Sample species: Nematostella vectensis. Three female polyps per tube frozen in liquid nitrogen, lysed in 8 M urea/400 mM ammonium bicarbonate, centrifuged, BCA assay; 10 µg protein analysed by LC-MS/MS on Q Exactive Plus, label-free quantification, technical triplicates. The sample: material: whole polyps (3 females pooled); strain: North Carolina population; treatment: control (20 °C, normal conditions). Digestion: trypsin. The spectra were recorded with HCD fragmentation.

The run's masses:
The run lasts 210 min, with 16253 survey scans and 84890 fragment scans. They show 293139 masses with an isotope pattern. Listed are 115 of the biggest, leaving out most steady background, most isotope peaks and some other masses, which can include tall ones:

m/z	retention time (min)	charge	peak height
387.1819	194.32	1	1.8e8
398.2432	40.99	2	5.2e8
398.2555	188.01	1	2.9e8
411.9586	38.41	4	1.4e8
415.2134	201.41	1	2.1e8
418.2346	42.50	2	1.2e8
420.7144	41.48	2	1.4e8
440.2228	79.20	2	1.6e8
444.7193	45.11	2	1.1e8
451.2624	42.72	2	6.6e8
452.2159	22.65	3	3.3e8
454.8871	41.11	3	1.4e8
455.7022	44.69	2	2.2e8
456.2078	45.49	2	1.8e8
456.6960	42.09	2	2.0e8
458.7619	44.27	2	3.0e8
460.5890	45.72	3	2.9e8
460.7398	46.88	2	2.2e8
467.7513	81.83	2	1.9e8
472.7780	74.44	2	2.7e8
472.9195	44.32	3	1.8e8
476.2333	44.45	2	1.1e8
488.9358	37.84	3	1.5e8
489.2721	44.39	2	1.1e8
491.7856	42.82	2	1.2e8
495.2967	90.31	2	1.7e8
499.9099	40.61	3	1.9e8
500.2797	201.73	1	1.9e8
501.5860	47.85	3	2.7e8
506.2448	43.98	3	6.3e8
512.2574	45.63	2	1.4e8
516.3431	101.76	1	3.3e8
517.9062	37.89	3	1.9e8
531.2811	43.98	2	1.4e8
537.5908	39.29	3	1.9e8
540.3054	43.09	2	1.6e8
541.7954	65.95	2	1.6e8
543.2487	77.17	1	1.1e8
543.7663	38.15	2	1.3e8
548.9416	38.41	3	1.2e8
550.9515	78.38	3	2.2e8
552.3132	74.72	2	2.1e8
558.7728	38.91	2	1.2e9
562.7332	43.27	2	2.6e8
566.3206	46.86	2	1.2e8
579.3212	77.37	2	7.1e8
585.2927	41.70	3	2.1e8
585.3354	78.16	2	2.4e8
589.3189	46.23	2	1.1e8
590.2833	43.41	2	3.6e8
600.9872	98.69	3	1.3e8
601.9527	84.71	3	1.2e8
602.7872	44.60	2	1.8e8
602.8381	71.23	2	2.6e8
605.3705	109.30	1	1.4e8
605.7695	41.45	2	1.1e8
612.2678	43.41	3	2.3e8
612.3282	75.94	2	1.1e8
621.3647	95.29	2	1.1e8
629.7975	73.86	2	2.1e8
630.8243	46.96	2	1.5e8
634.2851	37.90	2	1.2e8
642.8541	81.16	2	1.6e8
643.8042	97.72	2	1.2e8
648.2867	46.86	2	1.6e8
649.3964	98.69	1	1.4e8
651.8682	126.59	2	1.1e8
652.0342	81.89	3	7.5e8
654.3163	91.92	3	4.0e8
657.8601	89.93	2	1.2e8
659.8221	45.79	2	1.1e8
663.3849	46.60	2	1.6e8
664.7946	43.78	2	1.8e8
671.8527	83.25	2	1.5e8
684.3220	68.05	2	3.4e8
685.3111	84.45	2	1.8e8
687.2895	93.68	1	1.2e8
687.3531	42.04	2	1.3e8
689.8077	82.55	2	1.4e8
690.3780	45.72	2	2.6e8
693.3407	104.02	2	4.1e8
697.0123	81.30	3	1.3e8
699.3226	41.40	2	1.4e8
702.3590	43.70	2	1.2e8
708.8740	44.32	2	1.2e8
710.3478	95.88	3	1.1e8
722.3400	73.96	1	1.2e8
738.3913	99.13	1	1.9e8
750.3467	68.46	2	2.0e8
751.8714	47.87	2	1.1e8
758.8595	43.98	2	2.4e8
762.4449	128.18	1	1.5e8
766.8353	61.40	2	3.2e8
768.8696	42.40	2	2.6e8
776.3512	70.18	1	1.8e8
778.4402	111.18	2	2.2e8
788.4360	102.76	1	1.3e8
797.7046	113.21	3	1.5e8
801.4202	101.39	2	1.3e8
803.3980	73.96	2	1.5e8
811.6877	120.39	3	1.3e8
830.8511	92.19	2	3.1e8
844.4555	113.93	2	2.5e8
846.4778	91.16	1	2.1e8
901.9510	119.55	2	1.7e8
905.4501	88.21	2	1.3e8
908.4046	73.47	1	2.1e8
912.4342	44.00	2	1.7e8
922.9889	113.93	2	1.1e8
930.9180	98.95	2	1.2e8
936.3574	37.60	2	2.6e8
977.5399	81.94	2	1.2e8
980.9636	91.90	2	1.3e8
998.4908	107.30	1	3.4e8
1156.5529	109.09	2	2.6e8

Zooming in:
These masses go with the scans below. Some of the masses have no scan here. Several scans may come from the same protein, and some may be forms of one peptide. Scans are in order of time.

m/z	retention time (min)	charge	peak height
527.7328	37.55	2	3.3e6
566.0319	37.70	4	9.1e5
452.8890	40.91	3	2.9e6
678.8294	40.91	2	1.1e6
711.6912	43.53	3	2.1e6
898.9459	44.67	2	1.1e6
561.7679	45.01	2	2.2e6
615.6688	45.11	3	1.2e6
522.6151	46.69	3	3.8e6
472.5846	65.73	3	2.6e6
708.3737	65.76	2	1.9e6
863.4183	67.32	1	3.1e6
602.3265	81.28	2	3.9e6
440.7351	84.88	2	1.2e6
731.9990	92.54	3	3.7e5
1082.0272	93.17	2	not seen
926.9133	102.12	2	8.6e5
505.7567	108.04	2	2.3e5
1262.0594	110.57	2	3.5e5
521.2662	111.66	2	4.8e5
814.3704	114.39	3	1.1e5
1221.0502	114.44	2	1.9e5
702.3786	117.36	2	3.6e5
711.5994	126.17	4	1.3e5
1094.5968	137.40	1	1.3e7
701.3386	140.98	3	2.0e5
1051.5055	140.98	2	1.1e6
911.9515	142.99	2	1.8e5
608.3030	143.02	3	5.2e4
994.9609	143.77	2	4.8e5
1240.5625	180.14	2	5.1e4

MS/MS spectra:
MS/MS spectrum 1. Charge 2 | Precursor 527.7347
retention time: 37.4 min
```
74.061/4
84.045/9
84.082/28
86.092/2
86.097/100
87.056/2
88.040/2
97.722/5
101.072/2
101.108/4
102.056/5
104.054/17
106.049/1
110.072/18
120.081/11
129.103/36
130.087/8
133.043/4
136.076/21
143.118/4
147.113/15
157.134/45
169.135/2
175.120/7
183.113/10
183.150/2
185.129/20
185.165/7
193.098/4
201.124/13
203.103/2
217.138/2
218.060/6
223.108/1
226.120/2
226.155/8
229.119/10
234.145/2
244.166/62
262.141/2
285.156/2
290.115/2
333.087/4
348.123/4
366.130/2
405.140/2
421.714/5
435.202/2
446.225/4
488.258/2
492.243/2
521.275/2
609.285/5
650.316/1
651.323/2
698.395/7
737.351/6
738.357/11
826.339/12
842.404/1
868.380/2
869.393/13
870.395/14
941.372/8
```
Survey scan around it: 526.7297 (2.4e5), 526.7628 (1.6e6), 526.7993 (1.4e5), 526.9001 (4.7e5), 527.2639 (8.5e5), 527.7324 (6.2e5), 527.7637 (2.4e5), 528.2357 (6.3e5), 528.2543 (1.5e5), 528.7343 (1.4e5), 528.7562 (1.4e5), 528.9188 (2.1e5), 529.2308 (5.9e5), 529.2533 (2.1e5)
Explained peaks:
imm(K-NH3): 84.082
imm(L/I): 86.097
imm(D): 88.040
imm(K): 101.108
y1-H2O: 129.103
y1-NH3: 130.087
imm(C(cam)): 133.043
imm(Y): 136.076
y1: 147.113
a2: 201.124
int GC[Carbamidomethyl]: 218.060
y2-H2O: 226.155
b2: 229.119
y2: 244.166
int DGC[Carbamidomethyl]: 333.087
int YSD: 366.130
y4: 446.225
y5: 609.285
y7: 826.339
y8: 941.372
Proposed peptide: LDGC[Carbamidomethyl]YSDPK - 99%

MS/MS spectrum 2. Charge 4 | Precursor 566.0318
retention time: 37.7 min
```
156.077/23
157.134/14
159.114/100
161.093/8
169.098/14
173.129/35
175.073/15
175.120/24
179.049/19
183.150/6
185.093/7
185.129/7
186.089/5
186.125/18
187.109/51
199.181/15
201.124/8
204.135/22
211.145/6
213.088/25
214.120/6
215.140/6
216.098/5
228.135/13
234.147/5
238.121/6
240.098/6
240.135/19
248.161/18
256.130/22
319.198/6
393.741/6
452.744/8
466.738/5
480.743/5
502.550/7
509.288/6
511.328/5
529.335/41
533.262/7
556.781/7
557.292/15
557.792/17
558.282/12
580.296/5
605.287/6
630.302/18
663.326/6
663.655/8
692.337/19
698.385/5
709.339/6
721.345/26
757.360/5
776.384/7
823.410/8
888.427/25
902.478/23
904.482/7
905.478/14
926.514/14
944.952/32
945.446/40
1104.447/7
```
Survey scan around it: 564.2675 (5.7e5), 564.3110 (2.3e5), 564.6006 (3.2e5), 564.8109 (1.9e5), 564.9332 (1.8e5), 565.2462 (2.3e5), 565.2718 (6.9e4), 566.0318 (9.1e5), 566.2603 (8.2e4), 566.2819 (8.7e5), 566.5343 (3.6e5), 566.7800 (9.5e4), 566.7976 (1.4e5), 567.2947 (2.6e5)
Explained peaks:
a2: 159.114
b2-H2O: 169.098
b2: 187.109
y2: 248.161
b3-H2O: 256.130
y3: 319.198
y7^2: 393.741
y5-H2O: 511.328
y5: 529.335
y10^2: 580.296
y16^3: 630.302
y17^3: 663.326
y17^3 iso1: 663.655
y18^3: 692.337
y19^3: 721.345
y14^2: 823.410
y16^2: 944.952
y16^2 iso1: 945.446
Proposed peptide: VSSVNESRQDEEDEKPLATK - 99%

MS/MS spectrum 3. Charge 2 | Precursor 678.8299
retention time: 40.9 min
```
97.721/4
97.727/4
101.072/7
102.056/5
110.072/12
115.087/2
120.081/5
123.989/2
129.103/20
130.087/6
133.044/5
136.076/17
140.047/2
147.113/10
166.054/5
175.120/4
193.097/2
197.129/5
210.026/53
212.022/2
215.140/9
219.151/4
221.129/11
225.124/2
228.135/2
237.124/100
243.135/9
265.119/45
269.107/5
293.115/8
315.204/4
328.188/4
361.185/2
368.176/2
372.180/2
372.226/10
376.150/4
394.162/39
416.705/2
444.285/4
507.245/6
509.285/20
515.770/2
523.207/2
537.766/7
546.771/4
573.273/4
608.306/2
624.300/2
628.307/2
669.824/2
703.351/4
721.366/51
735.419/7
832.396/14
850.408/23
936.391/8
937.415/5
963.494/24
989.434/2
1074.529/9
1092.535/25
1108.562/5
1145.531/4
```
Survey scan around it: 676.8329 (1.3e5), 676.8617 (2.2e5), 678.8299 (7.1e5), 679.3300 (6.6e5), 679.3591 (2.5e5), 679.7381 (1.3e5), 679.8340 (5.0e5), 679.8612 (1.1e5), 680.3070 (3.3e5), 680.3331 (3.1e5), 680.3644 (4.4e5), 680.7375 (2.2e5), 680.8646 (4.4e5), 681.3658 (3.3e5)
Explained peaks:
imm(E): 102.056
imm(H): 110.072
y1-H2O: 129.103
y1-NH3: 130.087
imm(Y): 136.076
y1: 147.113
int EI-CO: 215.140
int EI-H2O: 225.124
a2: 237.124
int EI: 243.135
b2: 265.119
int YE: 293.115
y3: 315.204
y7^2: 361.185
int EIE: 372.180
y4: 372.226
b3-H2O: 376.150
b3: 394.162
y8-H2O^2: 416.705
b4: 507.245
y5: 509.285
y10-H2O^2: 537.766
y10^2: 546.771
y11^2: 628.307
precursor-H2O^2: 669.824
y7-H2O: 703.351
y7: 721.366
y8-H2O: 832.396
y8: 850.408
y9: 963.494
y10-H2O: 1074.529
y10: 1092.535
Proposed peptide: TYEIEPDHGPAK - 99%

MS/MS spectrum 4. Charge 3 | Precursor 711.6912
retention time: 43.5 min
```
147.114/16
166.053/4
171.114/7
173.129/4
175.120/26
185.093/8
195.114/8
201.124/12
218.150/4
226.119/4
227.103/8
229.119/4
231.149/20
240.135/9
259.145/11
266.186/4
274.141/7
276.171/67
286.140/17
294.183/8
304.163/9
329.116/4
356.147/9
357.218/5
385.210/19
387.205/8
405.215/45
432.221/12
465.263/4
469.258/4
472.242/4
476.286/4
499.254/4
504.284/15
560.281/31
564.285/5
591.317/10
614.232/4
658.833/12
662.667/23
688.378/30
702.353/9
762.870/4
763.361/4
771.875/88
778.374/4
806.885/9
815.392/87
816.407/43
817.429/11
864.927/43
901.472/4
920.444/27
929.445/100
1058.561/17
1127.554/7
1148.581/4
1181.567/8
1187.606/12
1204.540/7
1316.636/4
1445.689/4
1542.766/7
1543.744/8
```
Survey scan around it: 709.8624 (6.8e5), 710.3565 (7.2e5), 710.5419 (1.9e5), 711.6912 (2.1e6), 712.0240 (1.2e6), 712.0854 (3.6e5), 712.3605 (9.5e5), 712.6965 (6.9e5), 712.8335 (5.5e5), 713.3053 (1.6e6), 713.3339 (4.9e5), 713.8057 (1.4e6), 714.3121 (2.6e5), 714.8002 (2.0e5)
Explained peaks:
y1: 175.120
int SP: 185.093
int EV-CO: 201.124
int PE: 227.103
int EV: 229.119
b2-NH3: 259.145
b2: 276.171
y2: 304.163
int PEE: 356.147
b3-H2O: 387.205
b3: 405.215
y3: 432.221
y7^2: 465.263
a4: 476.286
b4: 504.284
y4: 560.281
b5: 591.317
int PEEEE: 614.232
y10^2: 658.833
y16^3: 662.667
y12-H2O^2: 762.870
y12-NH3^2: 763.361
y12^2: 771.875
y13-NH3^2: 806.885
y13^2: 815.392
y14^2: 864.927
y15-H2O^2: 920.444
y15^2: 929.445
y8: 1058.561
y9: 1187.606
b10: 1204.540
y10: 1316.636
b12: 1445.689
Proposed peptide: FKEVSPEEEELQKQQER - 99%

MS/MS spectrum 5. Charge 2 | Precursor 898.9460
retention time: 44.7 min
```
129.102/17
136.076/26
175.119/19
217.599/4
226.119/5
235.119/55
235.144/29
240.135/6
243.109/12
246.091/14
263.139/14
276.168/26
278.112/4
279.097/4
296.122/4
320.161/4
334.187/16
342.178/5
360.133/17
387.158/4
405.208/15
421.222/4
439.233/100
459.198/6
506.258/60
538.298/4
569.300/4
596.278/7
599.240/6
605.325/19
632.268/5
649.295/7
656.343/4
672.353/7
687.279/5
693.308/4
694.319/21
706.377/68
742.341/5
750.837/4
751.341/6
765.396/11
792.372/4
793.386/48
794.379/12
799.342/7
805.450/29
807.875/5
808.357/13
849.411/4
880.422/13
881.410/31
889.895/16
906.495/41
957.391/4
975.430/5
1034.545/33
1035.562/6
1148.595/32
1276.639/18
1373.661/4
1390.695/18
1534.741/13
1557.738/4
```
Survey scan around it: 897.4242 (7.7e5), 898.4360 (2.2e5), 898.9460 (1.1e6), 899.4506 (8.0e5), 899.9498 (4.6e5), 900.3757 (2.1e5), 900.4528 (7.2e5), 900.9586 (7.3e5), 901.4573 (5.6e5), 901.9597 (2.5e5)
Explained peaks:
imm(Y): 136.076
y1: 175.119
a2: 235.144
int NQ: 243.109
b2: 263.139
y2: 276.168
b3: 320.161
y3: 405.208
y4: 506.258
y5: 605.325
b6-NH3: 632.268
b6: 649.295
y6: 706.377
y7: 805.450
y15^2: 849.411
y8: 906.495
b9-NH3: 975.430
y9: 1034.545
y10: 1148.595
y11: 1276.639
y12-NH3: 1373.661
y12: 1390.695
y14: 1534.741
Proposed peptide: VYGSNQNQTVTVTETR - 99%

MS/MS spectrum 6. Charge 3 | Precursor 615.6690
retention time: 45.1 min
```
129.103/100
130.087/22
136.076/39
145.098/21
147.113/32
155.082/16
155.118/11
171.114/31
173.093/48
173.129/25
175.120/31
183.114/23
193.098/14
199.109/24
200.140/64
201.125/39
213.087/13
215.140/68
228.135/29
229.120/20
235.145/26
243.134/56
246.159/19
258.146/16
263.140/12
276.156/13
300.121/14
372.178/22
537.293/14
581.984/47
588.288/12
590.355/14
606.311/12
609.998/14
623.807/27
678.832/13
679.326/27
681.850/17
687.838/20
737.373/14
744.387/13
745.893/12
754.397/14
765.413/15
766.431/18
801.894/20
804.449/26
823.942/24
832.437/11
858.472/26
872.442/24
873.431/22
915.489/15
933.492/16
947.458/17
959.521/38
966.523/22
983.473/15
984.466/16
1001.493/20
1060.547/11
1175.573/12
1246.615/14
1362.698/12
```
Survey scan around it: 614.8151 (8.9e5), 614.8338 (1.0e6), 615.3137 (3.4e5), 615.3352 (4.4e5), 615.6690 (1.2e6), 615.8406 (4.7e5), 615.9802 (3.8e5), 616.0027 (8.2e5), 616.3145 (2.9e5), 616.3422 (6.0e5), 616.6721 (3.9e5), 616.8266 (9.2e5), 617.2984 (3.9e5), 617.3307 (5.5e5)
Explained peaks:
y1-H2O: 129.103
y1-NH3: 130.087
y1: 147.113
a2: 171.114
b2: 199.109
a3: 228.135
y2-H2O: 258.146
y2: 276.156
y16^3: 581.984
y5: 590.355
precursor-NH3^3: 609.998
y12^2: 681.850
y13^2: 745.893
y7: 804.449
y15^2: 823.942
y8-H2O: 915.489
y8: 933.492
y12: 1362.698
Proposed peptide: TPGVKPGQFEDVSKVEK - 99%

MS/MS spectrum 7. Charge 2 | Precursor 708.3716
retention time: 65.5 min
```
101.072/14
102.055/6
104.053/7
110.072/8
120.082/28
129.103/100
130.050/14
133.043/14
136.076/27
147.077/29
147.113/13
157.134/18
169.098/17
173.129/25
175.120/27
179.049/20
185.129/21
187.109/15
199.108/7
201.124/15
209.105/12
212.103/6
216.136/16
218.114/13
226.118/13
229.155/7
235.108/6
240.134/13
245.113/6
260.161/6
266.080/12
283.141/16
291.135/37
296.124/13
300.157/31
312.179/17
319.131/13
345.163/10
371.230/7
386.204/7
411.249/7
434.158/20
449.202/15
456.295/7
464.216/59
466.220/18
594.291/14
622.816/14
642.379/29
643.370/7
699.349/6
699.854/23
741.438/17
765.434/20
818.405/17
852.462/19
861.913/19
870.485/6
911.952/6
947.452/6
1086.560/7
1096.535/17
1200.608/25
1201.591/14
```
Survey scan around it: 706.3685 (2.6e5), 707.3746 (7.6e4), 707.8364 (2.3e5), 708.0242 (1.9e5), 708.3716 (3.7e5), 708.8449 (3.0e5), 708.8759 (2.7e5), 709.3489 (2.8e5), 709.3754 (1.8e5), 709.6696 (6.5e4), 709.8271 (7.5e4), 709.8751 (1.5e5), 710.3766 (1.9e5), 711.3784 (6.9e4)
Explained peaks:
imm(E): 102.055
b2-NH3: 199.108
b2: 216.136
y2: 229.155
y6^2: 371.230
y4: 456.295
b10^2: 594.291
y5: 642.379
precursor-H2O^2: 699.349
precursor-NH3^2: 699.854
y6: 741.438
y7-H2O: 852.462
y7: 870.485
y10: 1200.608
Proposed peptide: SKDNTEVWARPL - 99%

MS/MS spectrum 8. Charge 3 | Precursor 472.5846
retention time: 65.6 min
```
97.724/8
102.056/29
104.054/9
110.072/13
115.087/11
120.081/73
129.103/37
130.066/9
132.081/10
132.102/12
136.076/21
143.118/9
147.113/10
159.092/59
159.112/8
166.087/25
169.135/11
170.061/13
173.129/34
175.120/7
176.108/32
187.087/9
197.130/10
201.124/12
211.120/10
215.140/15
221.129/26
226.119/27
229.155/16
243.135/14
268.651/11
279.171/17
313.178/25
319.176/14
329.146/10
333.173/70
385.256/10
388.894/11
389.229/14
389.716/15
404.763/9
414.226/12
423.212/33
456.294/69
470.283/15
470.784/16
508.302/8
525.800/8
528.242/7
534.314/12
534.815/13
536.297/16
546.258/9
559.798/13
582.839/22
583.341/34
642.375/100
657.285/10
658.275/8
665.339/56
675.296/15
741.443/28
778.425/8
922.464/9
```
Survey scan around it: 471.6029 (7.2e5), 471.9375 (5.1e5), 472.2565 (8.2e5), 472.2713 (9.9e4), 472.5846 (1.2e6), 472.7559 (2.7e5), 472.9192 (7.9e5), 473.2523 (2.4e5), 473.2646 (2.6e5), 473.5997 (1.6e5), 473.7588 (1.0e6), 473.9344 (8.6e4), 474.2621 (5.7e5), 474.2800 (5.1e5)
Same neutral mass as scan 7, at another charge and at about the same time. Recurring here: scan 7's y2, y4, y5 and y6.
Explained peaks:
imm(E): 102.056
y1: 132.102
imm(W): 159.092
b3^2: 166.087
y2: 229.155
y5-NH3^2: 313.178
b6-H2O^2: 329.146
y3: 385.256
int WAR: 414.226
y4: 456.294
b5-H2O: 528.242
b5: 546.258
y5: 642.375
b6-H2O: 657.285
b6-NH3: 658.275
b6: 675.296
y6: 741.443
Proposed peptide: SKDNTEVWARPL - 99%

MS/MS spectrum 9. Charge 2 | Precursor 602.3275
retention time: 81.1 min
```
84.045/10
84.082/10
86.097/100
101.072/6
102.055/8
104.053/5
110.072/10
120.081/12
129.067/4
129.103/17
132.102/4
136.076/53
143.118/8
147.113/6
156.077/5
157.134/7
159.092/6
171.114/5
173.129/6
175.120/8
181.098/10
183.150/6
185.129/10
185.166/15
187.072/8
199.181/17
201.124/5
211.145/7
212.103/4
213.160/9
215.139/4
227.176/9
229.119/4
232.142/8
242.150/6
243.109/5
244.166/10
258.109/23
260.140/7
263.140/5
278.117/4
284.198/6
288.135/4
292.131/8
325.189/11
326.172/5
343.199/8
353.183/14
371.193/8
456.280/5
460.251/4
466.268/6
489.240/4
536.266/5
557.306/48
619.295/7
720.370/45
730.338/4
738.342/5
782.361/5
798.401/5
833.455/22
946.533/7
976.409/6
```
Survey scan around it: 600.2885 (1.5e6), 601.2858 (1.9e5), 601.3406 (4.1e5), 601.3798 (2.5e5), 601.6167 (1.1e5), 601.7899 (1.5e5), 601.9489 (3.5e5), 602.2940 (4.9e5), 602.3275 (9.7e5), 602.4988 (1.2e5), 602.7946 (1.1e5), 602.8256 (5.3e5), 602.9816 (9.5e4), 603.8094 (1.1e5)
Explained peaks:
imm(E-H2O): 84.045
imm(L/I): 86.097
int GA-CO: 101.072
a1: 102.055
int GA: 129.067
imm(Y): 136.076
int AL-CO: 157.134
y1: 175.120
int AL: 185.129
b2: 187.072
int LL-CO: 199.181
int VE-CO: 201.124
int LL: 227.176
int VE: 229.119
y2: 232.142
int GAL: 242.150
b3: 258.109
int PVE: 326.172
a4: 343.199
b4-H2O: 353.183
b4: 371.193
y4: 460.251
b5-H2O: 466.268
y5: 557.306
y6: 720.370
y7: 833.455
y8: 946.533
Proposed peptide: EGALLYPVEGR - 99%

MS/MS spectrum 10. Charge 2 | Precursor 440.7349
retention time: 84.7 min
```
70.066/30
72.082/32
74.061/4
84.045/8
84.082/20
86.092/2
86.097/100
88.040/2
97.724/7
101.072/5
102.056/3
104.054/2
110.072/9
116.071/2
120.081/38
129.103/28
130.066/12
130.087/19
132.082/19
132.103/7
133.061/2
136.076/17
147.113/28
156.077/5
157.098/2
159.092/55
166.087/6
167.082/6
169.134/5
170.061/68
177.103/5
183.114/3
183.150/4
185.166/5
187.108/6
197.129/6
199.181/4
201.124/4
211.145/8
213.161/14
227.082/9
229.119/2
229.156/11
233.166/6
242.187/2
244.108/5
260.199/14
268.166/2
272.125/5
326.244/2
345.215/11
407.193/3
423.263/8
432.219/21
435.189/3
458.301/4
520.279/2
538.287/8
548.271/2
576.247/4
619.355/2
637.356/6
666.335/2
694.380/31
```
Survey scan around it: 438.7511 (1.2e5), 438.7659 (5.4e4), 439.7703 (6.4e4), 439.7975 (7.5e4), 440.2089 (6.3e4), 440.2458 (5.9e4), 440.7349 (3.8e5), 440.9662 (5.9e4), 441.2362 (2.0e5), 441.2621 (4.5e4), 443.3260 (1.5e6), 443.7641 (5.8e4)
Explained peaks:
imm(V): 72.082
imm(K-NH3): 84.082
imm(L/I): 86.097
imm(D): 88.040
y1-H2O: 129.103
y1-NH3: 130.087
imm(Y): 136.076
y1: 147.113
int GV: 157.098
imm(W): 159.092
y2-H2O: 242.187
b2: 244.108
y2: 260.199
int GVD: 272.125
y3: 423.263
precursor-NH3^2: 432.219
int GVDY: 435.189
y4-H2O: 520.279
y4: 538.287
y5-H2O: 619.355
y5: 637.356
y6: 694.380
Proposed peptide: WGVDYLK - 99%

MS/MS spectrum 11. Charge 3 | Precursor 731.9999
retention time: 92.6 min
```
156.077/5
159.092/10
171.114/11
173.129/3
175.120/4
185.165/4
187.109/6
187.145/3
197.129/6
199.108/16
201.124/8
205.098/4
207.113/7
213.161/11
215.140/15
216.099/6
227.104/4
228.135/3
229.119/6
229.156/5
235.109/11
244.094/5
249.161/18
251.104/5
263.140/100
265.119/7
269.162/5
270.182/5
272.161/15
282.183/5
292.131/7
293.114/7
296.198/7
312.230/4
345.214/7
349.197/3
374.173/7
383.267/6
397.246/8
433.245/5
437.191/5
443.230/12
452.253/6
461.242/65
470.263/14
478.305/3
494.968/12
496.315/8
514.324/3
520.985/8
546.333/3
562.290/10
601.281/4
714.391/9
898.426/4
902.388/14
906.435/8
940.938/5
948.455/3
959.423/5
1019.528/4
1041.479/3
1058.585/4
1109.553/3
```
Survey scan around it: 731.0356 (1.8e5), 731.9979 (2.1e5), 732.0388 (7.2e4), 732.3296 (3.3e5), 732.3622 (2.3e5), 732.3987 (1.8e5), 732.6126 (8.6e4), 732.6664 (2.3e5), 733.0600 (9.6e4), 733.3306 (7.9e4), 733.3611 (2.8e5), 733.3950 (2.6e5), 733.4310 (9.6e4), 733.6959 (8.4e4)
Explained peaks:
a2: 249.161
b3-H2O: 374.173
y7: 906.435
y15^2: 959.423
y8: 1019.528
Proposed peptide: IYDFNEDDYIC[Carbamidomethyl]ENDLKK - 60%; alternatively other - 40%

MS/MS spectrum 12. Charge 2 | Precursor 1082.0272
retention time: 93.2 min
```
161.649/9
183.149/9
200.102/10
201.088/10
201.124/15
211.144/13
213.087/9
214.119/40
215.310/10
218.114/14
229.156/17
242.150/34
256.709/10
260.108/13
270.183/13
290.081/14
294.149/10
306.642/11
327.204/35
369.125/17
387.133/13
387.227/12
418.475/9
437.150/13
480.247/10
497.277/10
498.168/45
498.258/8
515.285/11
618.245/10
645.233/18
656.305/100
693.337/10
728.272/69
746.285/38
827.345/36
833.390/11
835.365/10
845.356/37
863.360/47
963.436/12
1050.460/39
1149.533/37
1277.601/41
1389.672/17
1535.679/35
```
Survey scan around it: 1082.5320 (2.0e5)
Explained peaks:
int VGG: 214.119
b2: 242.150
int LTTA: 387.227
b5-H2O: 497.277
b5-NH3: 498.258
b5: 515.285
y7: 693.337
y11: 1050.460
y12: 1149.533
y14: 1277.601
y16: 1535.679
Proposed peptide: QLTTAIEEGAVGGQDFEGAGGR - 90%

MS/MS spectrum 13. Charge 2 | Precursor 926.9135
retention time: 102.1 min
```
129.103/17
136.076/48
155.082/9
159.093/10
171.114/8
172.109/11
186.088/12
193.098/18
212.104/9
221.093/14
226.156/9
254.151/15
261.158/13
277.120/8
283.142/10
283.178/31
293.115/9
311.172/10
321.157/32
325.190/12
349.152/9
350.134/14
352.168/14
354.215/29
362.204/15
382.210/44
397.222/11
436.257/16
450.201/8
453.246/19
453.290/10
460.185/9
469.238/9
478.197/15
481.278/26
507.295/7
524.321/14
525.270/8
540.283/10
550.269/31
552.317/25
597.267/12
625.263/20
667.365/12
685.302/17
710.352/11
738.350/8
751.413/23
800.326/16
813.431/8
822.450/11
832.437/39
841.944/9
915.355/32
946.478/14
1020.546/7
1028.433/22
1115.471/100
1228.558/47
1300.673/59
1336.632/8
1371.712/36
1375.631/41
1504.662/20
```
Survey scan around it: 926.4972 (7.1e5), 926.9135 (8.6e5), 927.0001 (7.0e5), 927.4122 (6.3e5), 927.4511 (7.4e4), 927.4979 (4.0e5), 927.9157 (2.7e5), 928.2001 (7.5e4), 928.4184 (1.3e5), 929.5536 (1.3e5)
Explained peaks:
y1-H2O: 129.103
imm(Y): 136.076
b3: 186.088
y2: 261.158
a4: 321.157
b4: 349.152
int GYE: 350.134
y3: 362.204
a5: 450.201
b5-H2O: 460.185
b5: 478.197
y4: 525.270
a6: 597.267
b6: 625.263
y5: 685.302
a7: 710.352
b7: 738.350
y6: 800.326
y7: 915.355
y8: 1028.433
y9: 1115.471
y10: 1228.558
y11: 1375.631
y12: 1504.662
Proposed peptide: GAGYEFISIDDC[Carbamidomethyl]YTNK - 99%

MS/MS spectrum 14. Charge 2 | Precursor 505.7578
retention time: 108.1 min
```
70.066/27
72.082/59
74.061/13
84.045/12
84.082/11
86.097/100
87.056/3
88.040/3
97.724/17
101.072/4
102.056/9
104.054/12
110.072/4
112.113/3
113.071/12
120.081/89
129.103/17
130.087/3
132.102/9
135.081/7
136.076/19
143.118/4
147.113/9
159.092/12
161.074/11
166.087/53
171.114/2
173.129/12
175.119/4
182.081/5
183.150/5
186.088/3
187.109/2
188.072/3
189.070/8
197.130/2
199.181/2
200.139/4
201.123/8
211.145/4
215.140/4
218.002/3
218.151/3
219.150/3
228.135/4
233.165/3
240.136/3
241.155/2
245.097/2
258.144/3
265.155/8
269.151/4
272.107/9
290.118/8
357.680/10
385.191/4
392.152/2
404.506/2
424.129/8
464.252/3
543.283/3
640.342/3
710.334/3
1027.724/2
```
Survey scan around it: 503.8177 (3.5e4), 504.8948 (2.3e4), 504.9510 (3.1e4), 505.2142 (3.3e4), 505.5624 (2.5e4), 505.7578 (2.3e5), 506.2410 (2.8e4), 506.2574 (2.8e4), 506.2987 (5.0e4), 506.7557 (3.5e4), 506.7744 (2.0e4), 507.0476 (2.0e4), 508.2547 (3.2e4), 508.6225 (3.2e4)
Explained peaks: none
Proposed peptide: unidentified

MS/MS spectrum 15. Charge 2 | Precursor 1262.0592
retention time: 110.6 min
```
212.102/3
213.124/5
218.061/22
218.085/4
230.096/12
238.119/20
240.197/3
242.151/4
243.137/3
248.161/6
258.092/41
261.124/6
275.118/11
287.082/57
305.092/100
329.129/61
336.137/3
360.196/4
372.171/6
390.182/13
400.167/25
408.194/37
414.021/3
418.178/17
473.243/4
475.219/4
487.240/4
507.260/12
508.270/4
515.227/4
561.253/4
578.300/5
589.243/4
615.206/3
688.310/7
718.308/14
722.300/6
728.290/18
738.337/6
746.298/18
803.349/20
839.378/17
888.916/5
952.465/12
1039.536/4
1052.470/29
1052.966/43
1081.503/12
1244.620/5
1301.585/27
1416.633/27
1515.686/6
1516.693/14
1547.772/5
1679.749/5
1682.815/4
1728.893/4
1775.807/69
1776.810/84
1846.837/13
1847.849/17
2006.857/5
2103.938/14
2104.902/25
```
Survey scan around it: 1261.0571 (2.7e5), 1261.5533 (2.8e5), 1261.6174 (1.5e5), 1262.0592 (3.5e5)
Explained peaks:
b2: 218.061
int PC[Carbamidomethyl]-CO: 230.096
int EL: 243.137
y2: 248.161
int PC[Carbamidomethyl]: 258.092
int PY: 261.124
b3-H2O: 287.082
b3: 305.092
int PC[Carbamidomethyl]A: 329.129
int PYV: 360.196
y3-H2O: 390.182
b4-H2O: 400.167
y3: 408.194
b4: 418.178
int PYVD: 475.219
y4: 507.260
b5: 515.227
y5: 578.300
int PC[Carbamidomethyl]APY: 589.243
int PC[Carbamidomethyl]APYV: 688.310
a7: 718.308
b7-H2O: 728.290
y6: 738.337
b7: 746.298
y7: 839.378
y8: 952.465
y18^2: 1052.470
y18^2 iso1: 1052.966
y9: 1081.503
y11: 1301.585
y12: 1416.633
y13: 1515.686
y13 iso1: 1516.693
y15: 1775.807
y15 iso1: 1776.810
y16: 1846.837
y16 iso1: 1847.849
y17: 2006.857
y18: 2103.938
Proposed peptide: C[Carbamidomethyl]GSLPC[Carbamidomethyl]APYVDGYELTC[Carbamidomethyl]AVC[Carbamidomethyl]TK selected as M+2 - 99%

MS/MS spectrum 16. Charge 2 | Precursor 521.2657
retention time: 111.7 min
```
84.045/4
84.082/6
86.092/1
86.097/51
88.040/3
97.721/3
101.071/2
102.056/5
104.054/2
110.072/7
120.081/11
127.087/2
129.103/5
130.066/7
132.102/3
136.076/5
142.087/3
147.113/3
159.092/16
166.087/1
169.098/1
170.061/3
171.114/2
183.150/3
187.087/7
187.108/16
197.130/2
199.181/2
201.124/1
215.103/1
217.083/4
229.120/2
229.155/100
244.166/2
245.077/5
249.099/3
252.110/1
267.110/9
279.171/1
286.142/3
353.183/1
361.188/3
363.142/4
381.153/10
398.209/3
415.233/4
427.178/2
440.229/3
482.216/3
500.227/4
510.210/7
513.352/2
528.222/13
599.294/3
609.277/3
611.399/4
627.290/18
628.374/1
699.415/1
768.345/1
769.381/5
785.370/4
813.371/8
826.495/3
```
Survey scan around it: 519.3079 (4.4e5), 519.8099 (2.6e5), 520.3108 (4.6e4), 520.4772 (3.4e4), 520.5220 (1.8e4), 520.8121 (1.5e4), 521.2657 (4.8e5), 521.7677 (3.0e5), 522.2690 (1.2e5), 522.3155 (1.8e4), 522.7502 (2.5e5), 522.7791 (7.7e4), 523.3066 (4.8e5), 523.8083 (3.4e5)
Explained peaks:
imm(E-H2O): 84.045
imm(L/I): 86.097
a1: 102.056
imm(H): 110.072
imm(F): 120.081
y1: 132.102
imm(W): 159.092
y2: 229.155
b2-H2O: 249.099
int HN: 252.110
b2: 267.110
int NFV: 361.188
b3-H2O: 363.142
b3: 381.153
y3: 415.233
a4: 500.227
b4-H2O: 510.210
b4: 528.222
a5: 599.294
b5-H2O: 609.277
b5: 627.290
a6: 785.370
b6: 813.371
Proposed peptide: EHNFVWPL - 99%

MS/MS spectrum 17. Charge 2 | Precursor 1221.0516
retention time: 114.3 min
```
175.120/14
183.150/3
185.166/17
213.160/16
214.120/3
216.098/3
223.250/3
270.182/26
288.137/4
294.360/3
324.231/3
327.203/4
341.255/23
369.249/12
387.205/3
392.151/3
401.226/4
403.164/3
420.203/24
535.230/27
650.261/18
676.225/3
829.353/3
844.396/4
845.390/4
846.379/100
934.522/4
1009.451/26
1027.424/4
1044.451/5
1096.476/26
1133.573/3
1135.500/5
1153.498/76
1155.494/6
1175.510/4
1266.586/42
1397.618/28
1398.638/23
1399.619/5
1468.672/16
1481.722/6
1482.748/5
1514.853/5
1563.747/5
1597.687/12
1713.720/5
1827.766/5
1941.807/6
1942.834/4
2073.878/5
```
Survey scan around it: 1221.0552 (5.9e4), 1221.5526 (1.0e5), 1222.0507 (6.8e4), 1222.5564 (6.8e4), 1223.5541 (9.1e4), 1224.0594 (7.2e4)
Explained peaks:
y1: 175.120
a2: 185.166
b2: 213.160
b3: 270.182
int GVM: 288.137
a4: 341.255
b4: 369.249
int VGVM: 387.205
int GVMD: 403.164
y3: 420.203
y4: 535.230
y5: 650.261
y7-NH3: 829.353
b8: 844.396
y7: 846.379
y8: 1009.451
b10-NH3: 1027.424
b10: 1044.451
y9: 1096.476
y10-H2O: 1135.500
y10: 1153.498
y21-H2O^2: 1155.494
b11: 1175.510
y11: 1266.586
y12: 1397.618
y13: 1468.672
y14: 1597.687
y17: 1941.807
Proposed peptide: LVGVMDNDEAMLGSYPVDDNMR - 99%

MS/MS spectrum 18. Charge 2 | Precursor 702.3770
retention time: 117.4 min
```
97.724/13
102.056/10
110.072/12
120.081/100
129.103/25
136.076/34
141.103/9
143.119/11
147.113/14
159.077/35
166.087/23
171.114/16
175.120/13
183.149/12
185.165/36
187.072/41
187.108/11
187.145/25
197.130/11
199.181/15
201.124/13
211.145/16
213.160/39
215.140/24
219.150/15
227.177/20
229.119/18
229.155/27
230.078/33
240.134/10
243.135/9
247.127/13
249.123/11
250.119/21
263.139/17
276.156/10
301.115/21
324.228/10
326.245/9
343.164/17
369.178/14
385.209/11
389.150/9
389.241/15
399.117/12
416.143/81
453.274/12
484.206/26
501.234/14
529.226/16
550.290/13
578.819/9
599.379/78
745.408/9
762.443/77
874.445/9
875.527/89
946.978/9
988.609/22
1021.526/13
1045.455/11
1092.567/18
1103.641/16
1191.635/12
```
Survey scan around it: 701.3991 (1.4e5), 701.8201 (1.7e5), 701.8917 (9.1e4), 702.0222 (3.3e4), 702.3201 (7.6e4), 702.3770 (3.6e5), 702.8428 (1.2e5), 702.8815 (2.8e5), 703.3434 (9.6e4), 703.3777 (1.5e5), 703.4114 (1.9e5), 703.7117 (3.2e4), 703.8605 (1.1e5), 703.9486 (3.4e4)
Explained peaks:
imm(E): 102.056
y1-H2O: 129.103
imm(Y): 136.076
y1: 147.113
a2: 159.077
int PL-CO: 183.149
b2: 187.072
int II-CO: 199.181
int DI-CO: 201.124
int PL: 211.145
int LE-CO: 215.140
int II: 227.177
int DI: 229.119
int ND: 230.078
int LE: 243.135
y2: 276.156
b3: 301.115
int PLL: 324.228
int NDI: 343.164
y3: 389.241
b4-NH3: 399.117
b4: 416.143
int PLLE: 453.274
a5: 501.234
b5: 529.226
y5: 599.379
y6: 762.443
y7: 875.527
y8: 988.609
y9: 1103.641
Proposed peptide: DANDIIYPLLEK - 99%

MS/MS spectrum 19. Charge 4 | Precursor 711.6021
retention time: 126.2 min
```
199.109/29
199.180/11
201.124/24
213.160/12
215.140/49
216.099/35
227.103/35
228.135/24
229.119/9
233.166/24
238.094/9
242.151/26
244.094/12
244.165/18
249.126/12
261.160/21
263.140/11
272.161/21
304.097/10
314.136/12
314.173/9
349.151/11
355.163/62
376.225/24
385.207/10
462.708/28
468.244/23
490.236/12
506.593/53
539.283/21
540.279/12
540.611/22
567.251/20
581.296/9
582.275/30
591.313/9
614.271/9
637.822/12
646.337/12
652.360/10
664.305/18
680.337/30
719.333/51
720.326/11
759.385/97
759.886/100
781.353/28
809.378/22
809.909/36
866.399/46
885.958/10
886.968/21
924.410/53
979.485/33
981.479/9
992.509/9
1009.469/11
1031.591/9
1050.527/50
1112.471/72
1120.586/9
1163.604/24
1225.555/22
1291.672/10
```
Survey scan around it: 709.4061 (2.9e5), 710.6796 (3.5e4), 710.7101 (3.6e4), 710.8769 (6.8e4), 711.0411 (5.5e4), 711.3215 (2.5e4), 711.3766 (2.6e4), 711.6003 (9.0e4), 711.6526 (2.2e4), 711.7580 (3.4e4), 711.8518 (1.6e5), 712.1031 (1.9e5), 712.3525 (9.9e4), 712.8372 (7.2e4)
Explained peaks:
int TP: 199.109
b2: 201.124
int LT: 215.140
int PE: 227.103
int GGI: 228.135
int LF-CO: 233.166
int QL: 242.151
int LF: 261.160
int GLT: 272.161
int DMG: 304.097
int PEQ: 355.163
b9^2: 462.708
int PEQL: 468.244
y12^3: 506.593
int PEQLA: 539.283
y13^3: 540.279
y13^3 iso1: 540.611
b6: 567.251
y4: 582.275
y10-NH3^2: 637.822
y10^2: 646.337
b7: 680.337
y5: 719.333
y12^2: 759.385
y12^2 iso1: 759.886
b8: 809.378
y13^2: 809.909
y6: 866.399
y15-H2O^2: 885.958
b9: 924.410
y7: 979.485
y8: 1050.527
b11: 1112.471
y9: 1163.604
b12: 1225.555
y10: 1291.672
Proposed peptide: LSDHGGIEDMGLTPEQLALFHFMER - 90%

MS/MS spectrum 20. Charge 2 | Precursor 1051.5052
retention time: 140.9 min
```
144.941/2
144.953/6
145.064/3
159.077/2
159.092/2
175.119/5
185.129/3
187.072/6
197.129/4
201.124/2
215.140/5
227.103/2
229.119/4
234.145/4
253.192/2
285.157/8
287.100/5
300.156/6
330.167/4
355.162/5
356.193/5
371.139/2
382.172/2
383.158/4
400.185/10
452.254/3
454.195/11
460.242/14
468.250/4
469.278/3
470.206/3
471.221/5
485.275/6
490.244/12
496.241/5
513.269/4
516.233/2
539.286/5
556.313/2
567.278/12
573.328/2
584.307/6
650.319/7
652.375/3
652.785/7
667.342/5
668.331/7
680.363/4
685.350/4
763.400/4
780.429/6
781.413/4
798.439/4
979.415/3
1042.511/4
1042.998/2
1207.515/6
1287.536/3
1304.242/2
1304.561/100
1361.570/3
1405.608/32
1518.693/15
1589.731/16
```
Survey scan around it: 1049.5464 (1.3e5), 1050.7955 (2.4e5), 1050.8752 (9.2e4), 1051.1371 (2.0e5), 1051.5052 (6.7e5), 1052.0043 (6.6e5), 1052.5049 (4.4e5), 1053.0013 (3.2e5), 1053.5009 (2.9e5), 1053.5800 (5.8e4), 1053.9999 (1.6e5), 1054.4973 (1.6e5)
Explained peaks:
imm(W): 159.092
y1: 175.119
int LA: 185.129
int LT-H2O: 197.129
a2: 201.124
int LT: 215.140
b2: 229.119
int NGL: 285.157
int DNG: 287.100
int NGLA: 356.193
b4-H2O: 382.172
b4-NH3: 383.158
b4: 400.185
a5: 485.275
y3: 490.244
b5-NH3: 496.241
b5: 513.269
a6: 556.313
b6-NH3: 567.278
b6: 584.307
y10^2: 652.785
b7-NH3: 680.363
b8-H2O: 780.429
b8-NH3: 781.413
b8: 798.439
y7: 979.415
y9: 1207.515
y10-NH3: 1287.536
y10: 1304.561
y11: 1405.608
y12: 1518.693
y13: 1589.731
Proposed peptide: LDNGLALTPPMGWMDWER - 99%

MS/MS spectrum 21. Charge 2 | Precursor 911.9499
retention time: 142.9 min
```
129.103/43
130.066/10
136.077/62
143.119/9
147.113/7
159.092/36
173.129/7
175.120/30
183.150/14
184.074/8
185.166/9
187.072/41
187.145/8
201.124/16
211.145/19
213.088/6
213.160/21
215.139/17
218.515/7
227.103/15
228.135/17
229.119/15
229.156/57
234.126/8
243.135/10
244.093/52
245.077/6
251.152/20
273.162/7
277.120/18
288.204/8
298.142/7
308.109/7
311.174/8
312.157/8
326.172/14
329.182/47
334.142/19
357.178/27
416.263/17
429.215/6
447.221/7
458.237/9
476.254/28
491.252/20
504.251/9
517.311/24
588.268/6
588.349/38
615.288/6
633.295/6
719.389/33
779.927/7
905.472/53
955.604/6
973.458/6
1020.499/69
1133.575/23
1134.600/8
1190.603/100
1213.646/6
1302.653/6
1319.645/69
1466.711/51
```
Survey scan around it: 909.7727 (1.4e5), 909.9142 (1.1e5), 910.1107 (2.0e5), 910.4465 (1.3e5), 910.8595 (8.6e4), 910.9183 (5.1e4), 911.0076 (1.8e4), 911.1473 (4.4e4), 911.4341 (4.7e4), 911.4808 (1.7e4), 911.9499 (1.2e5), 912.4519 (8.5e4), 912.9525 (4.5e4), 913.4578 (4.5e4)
Explained peaks:
imm(W): 159.092
y1: 175.120
b2: 187.072
int LD-CO: 201.124
int LD: 229.119
b3: 244.093
int FE: 277.120
y2: 288.204
a4: 329.182
int FEG: 334.142
b4: 357.178
y3: 416.263
a5: 476.254
b5: 504.251
y4: 517.311
y5: 588.349
b6: 633.295
y6: 719.389
y7: 905.472
y8: 1020.499
y9: 1133.575
y10: 1190.603
y11: 1319.645
y12: 1466.711
Proposed peptide: GEGLFEGLDWMATQIR - 99%

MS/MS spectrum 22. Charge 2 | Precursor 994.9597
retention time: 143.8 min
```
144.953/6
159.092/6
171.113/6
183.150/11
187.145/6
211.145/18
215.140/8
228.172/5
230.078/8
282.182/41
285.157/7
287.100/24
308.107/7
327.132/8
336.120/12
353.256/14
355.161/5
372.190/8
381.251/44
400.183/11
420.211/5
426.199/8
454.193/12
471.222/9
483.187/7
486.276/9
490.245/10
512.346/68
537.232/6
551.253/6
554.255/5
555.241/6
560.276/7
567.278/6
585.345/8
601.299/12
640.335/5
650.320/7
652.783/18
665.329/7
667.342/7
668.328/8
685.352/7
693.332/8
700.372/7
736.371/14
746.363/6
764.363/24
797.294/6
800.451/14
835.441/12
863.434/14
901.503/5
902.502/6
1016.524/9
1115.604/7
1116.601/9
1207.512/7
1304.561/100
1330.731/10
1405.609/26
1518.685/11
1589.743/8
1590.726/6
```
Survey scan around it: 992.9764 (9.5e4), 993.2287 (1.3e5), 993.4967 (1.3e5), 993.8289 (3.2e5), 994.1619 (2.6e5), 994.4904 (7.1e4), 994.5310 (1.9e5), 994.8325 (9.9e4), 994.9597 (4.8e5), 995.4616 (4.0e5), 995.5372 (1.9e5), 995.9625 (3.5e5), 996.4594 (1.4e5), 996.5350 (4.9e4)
Relative to scan 20, this peptide measures about 113.09 Da lighter. The peaks in common include that scan's y3, y9, y10, y10^2, y11, y12 and y13. Shifted by that mass: that scan's b4 to 287.100 (b3 here), b5 to 400.183 (b4 here), b6 to 471.222 (b5 here), b8 to 685.352 (b7 here).
Explained peaks:
imm(W): 159.092
b2: 230.078
int NGL: 285.157
b3: 287.100
a4: 372.190
b4: 400.183
b5-NH3: 454.193
b5: 471.222
y3: 490.245
b6-NH3: 567.278
y10^2: 652.783
b7-H2O: 667.342
b7-NH3: 668.328
b7: 685.352
y9: 1207.512
y10: 1304.561
y11: 1405.609
y12: 1518.685
y13: 1589.743
Proposed peptide: DNGLALTPPMGWMDWER - 99%

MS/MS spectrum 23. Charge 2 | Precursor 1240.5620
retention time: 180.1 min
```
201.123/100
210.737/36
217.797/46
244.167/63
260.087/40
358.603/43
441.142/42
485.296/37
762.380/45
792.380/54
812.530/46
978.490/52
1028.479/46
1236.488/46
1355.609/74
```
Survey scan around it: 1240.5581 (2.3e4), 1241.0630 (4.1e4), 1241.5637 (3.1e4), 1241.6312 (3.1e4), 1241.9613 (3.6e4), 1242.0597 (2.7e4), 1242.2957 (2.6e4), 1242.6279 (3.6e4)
Explained peaks:
y2: 244.167
b3: 260.087
y7: 792.380
y9: 978.490
y12: 1355.609
Proposed peptide: DGSLTFEDFLDMMSVFSENAPK - 60%; alternatively other - 40%

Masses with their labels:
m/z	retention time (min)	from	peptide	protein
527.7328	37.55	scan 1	LDGC[Carbamidomethyl]YSDPK	Alpha-galactosidase (A7SFR2)
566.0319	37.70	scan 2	VSSVNESRQDEEDEKPLATK	Uncharacterized protein (A7RVK8)
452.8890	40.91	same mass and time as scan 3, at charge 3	TYEIEPDHGPAK	phenylalanine 4-monooxygenase (A7SX22)
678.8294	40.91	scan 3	TYEIEPDHGPAK	phenylalanine 4-monooxygenase (A7SX22)
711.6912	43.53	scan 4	FKEVSPEEEELQKQQER	CAP-Gly domain-containing protein (A7S7S7)
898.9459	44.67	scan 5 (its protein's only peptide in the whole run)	VYGSNQNQTVTVTETR	Copper transport protein (A7SPJ3) (rests on one peptide)
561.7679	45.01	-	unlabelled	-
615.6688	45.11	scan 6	TPGVKPGQFEDVSKVEK	CAP-Gly domain-containing protein (A7S7S7)
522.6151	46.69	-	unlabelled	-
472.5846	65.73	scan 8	SKDNTEVWARPL	Alpha-galactosidase (A7SFR2)
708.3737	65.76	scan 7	SKDNTEVWARPL	Alpha-galactosidase (A7SFR2)
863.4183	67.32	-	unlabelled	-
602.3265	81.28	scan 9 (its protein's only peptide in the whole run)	EGALLYPVEGR	Short-chain collagen C4 (A7SVZ3) (rests on one peptide)
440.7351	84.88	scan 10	WGVDYLK	a variant or close relative of Alpha-galactosidase (A7SFR2)
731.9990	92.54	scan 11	IYDFNEDDYIC[Carbamidomethyl]ENDLKK (uncertain)	EF-hand domain-containing protein (A7RM01), if the peptide is right
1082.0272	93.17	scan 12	QLTTAIEEGAVGGQDFEGAGGR	Uncharacterized protein (A7RVK8)
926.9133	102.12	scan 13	GAGYEFISIDDC[Carbamidomethyl]YTNK	Alpha-galactosidase (A7SFR2)
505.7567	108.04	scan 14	unlabelled	-
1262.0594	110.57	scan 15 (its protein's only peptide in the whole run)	C[Carbamidomethyl]GSLPC[Carbamidomethyl]APYVDGYELTC[Carbamidomethyl]AVC[Carbamidomethyl]TK selected as M+2	Short-chain collagen C4 (A7SVZ3) (rests on one peptide)
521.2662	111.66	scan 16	EHNFVWPL	phenylalanine 4-monooxygenase (A7SX22)
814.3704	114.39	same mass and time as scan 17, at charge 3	LVGVMDNDEAMLGSYPVDDNMR	CAP-Gly domain-containing protein (A7S7S7)
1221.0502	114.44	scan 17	LVGVMDNDEAMLGSYPVDDNMR	CAP-Gly domain-containing protein (A7S7S7)
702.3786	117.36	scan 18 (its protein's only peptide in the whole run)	DANDIIYPLLEK	Lipase (A7SVU2) (rests on one peptide)
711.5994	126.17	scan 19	LSDHGGIEDMGLTPEQLALFHFMER	Uncharacterized protein (A7RVK8)
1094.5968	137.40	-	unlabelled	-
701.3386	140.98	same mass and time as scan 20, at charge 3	LDNGLALTPPMGWMDWER	Alpha-galactosidase (A7SFR2)
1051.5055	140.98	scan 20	LDNGLALTPPMGWMDWER	Alpha-galactosidase (A7SFR2)
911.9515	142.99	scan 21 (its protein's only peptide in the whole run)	GEGLFEGLDWMATQIR	Uncharacterized protein (A7RJK4) (rests on one peptide)
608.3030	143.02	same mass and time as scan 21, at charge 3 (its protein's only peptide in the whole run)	GEGLFEGLDWMATQIR	Uncharacterized protein (A7RJK4) (rests on one peptide)
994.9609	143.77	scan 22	DNGLALTPPMGWMDWER	Alpha-galactosidase (A7SFR2)
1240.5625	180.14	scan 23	DGSLTFEDFLDMMSVFSENAPK (uncertain)	EF-hand domain-containing protein (A7RM01), if the peptide is right

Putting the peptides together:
- Scans 1, 7, 8, 10, 13, 20 and 22: 6 peptides of Alpha-galactosidase (NEMVEDRAFT_v1g170108, A7SFR2) or of its close relatives.
- Scans 2, 12 and 19: 3 peptides of Uncharacterized protein (NEMVEDRAFT_v1g202784, A7RVK8). These scans cover residues 361-382, 399-423 and 533-552 of its 734 residues.
- Scans 3 and 16: 2 peptides of phenylalanine 4-monooxygenase (NEMVEDRAFT_v1g237576, A7SX22). These scans cover residues 9-20 and 198-205 of its 401 residues.
- Scans 4, 6 and 17: 3 peptides of CAP-Gly domain-containing protein (NEMVEDRAFT_v1g186704, A7S7S7). These scans cover residues 62-83, 90-106 and 133-149 of its 246 residues.
- Scans 9 and 15: 2 peptides of Short-chain collagen C4 (NEMVEDRAFT_v1g134602, A7SVZ3). These scans cover residues 92-124 of its 124 residues.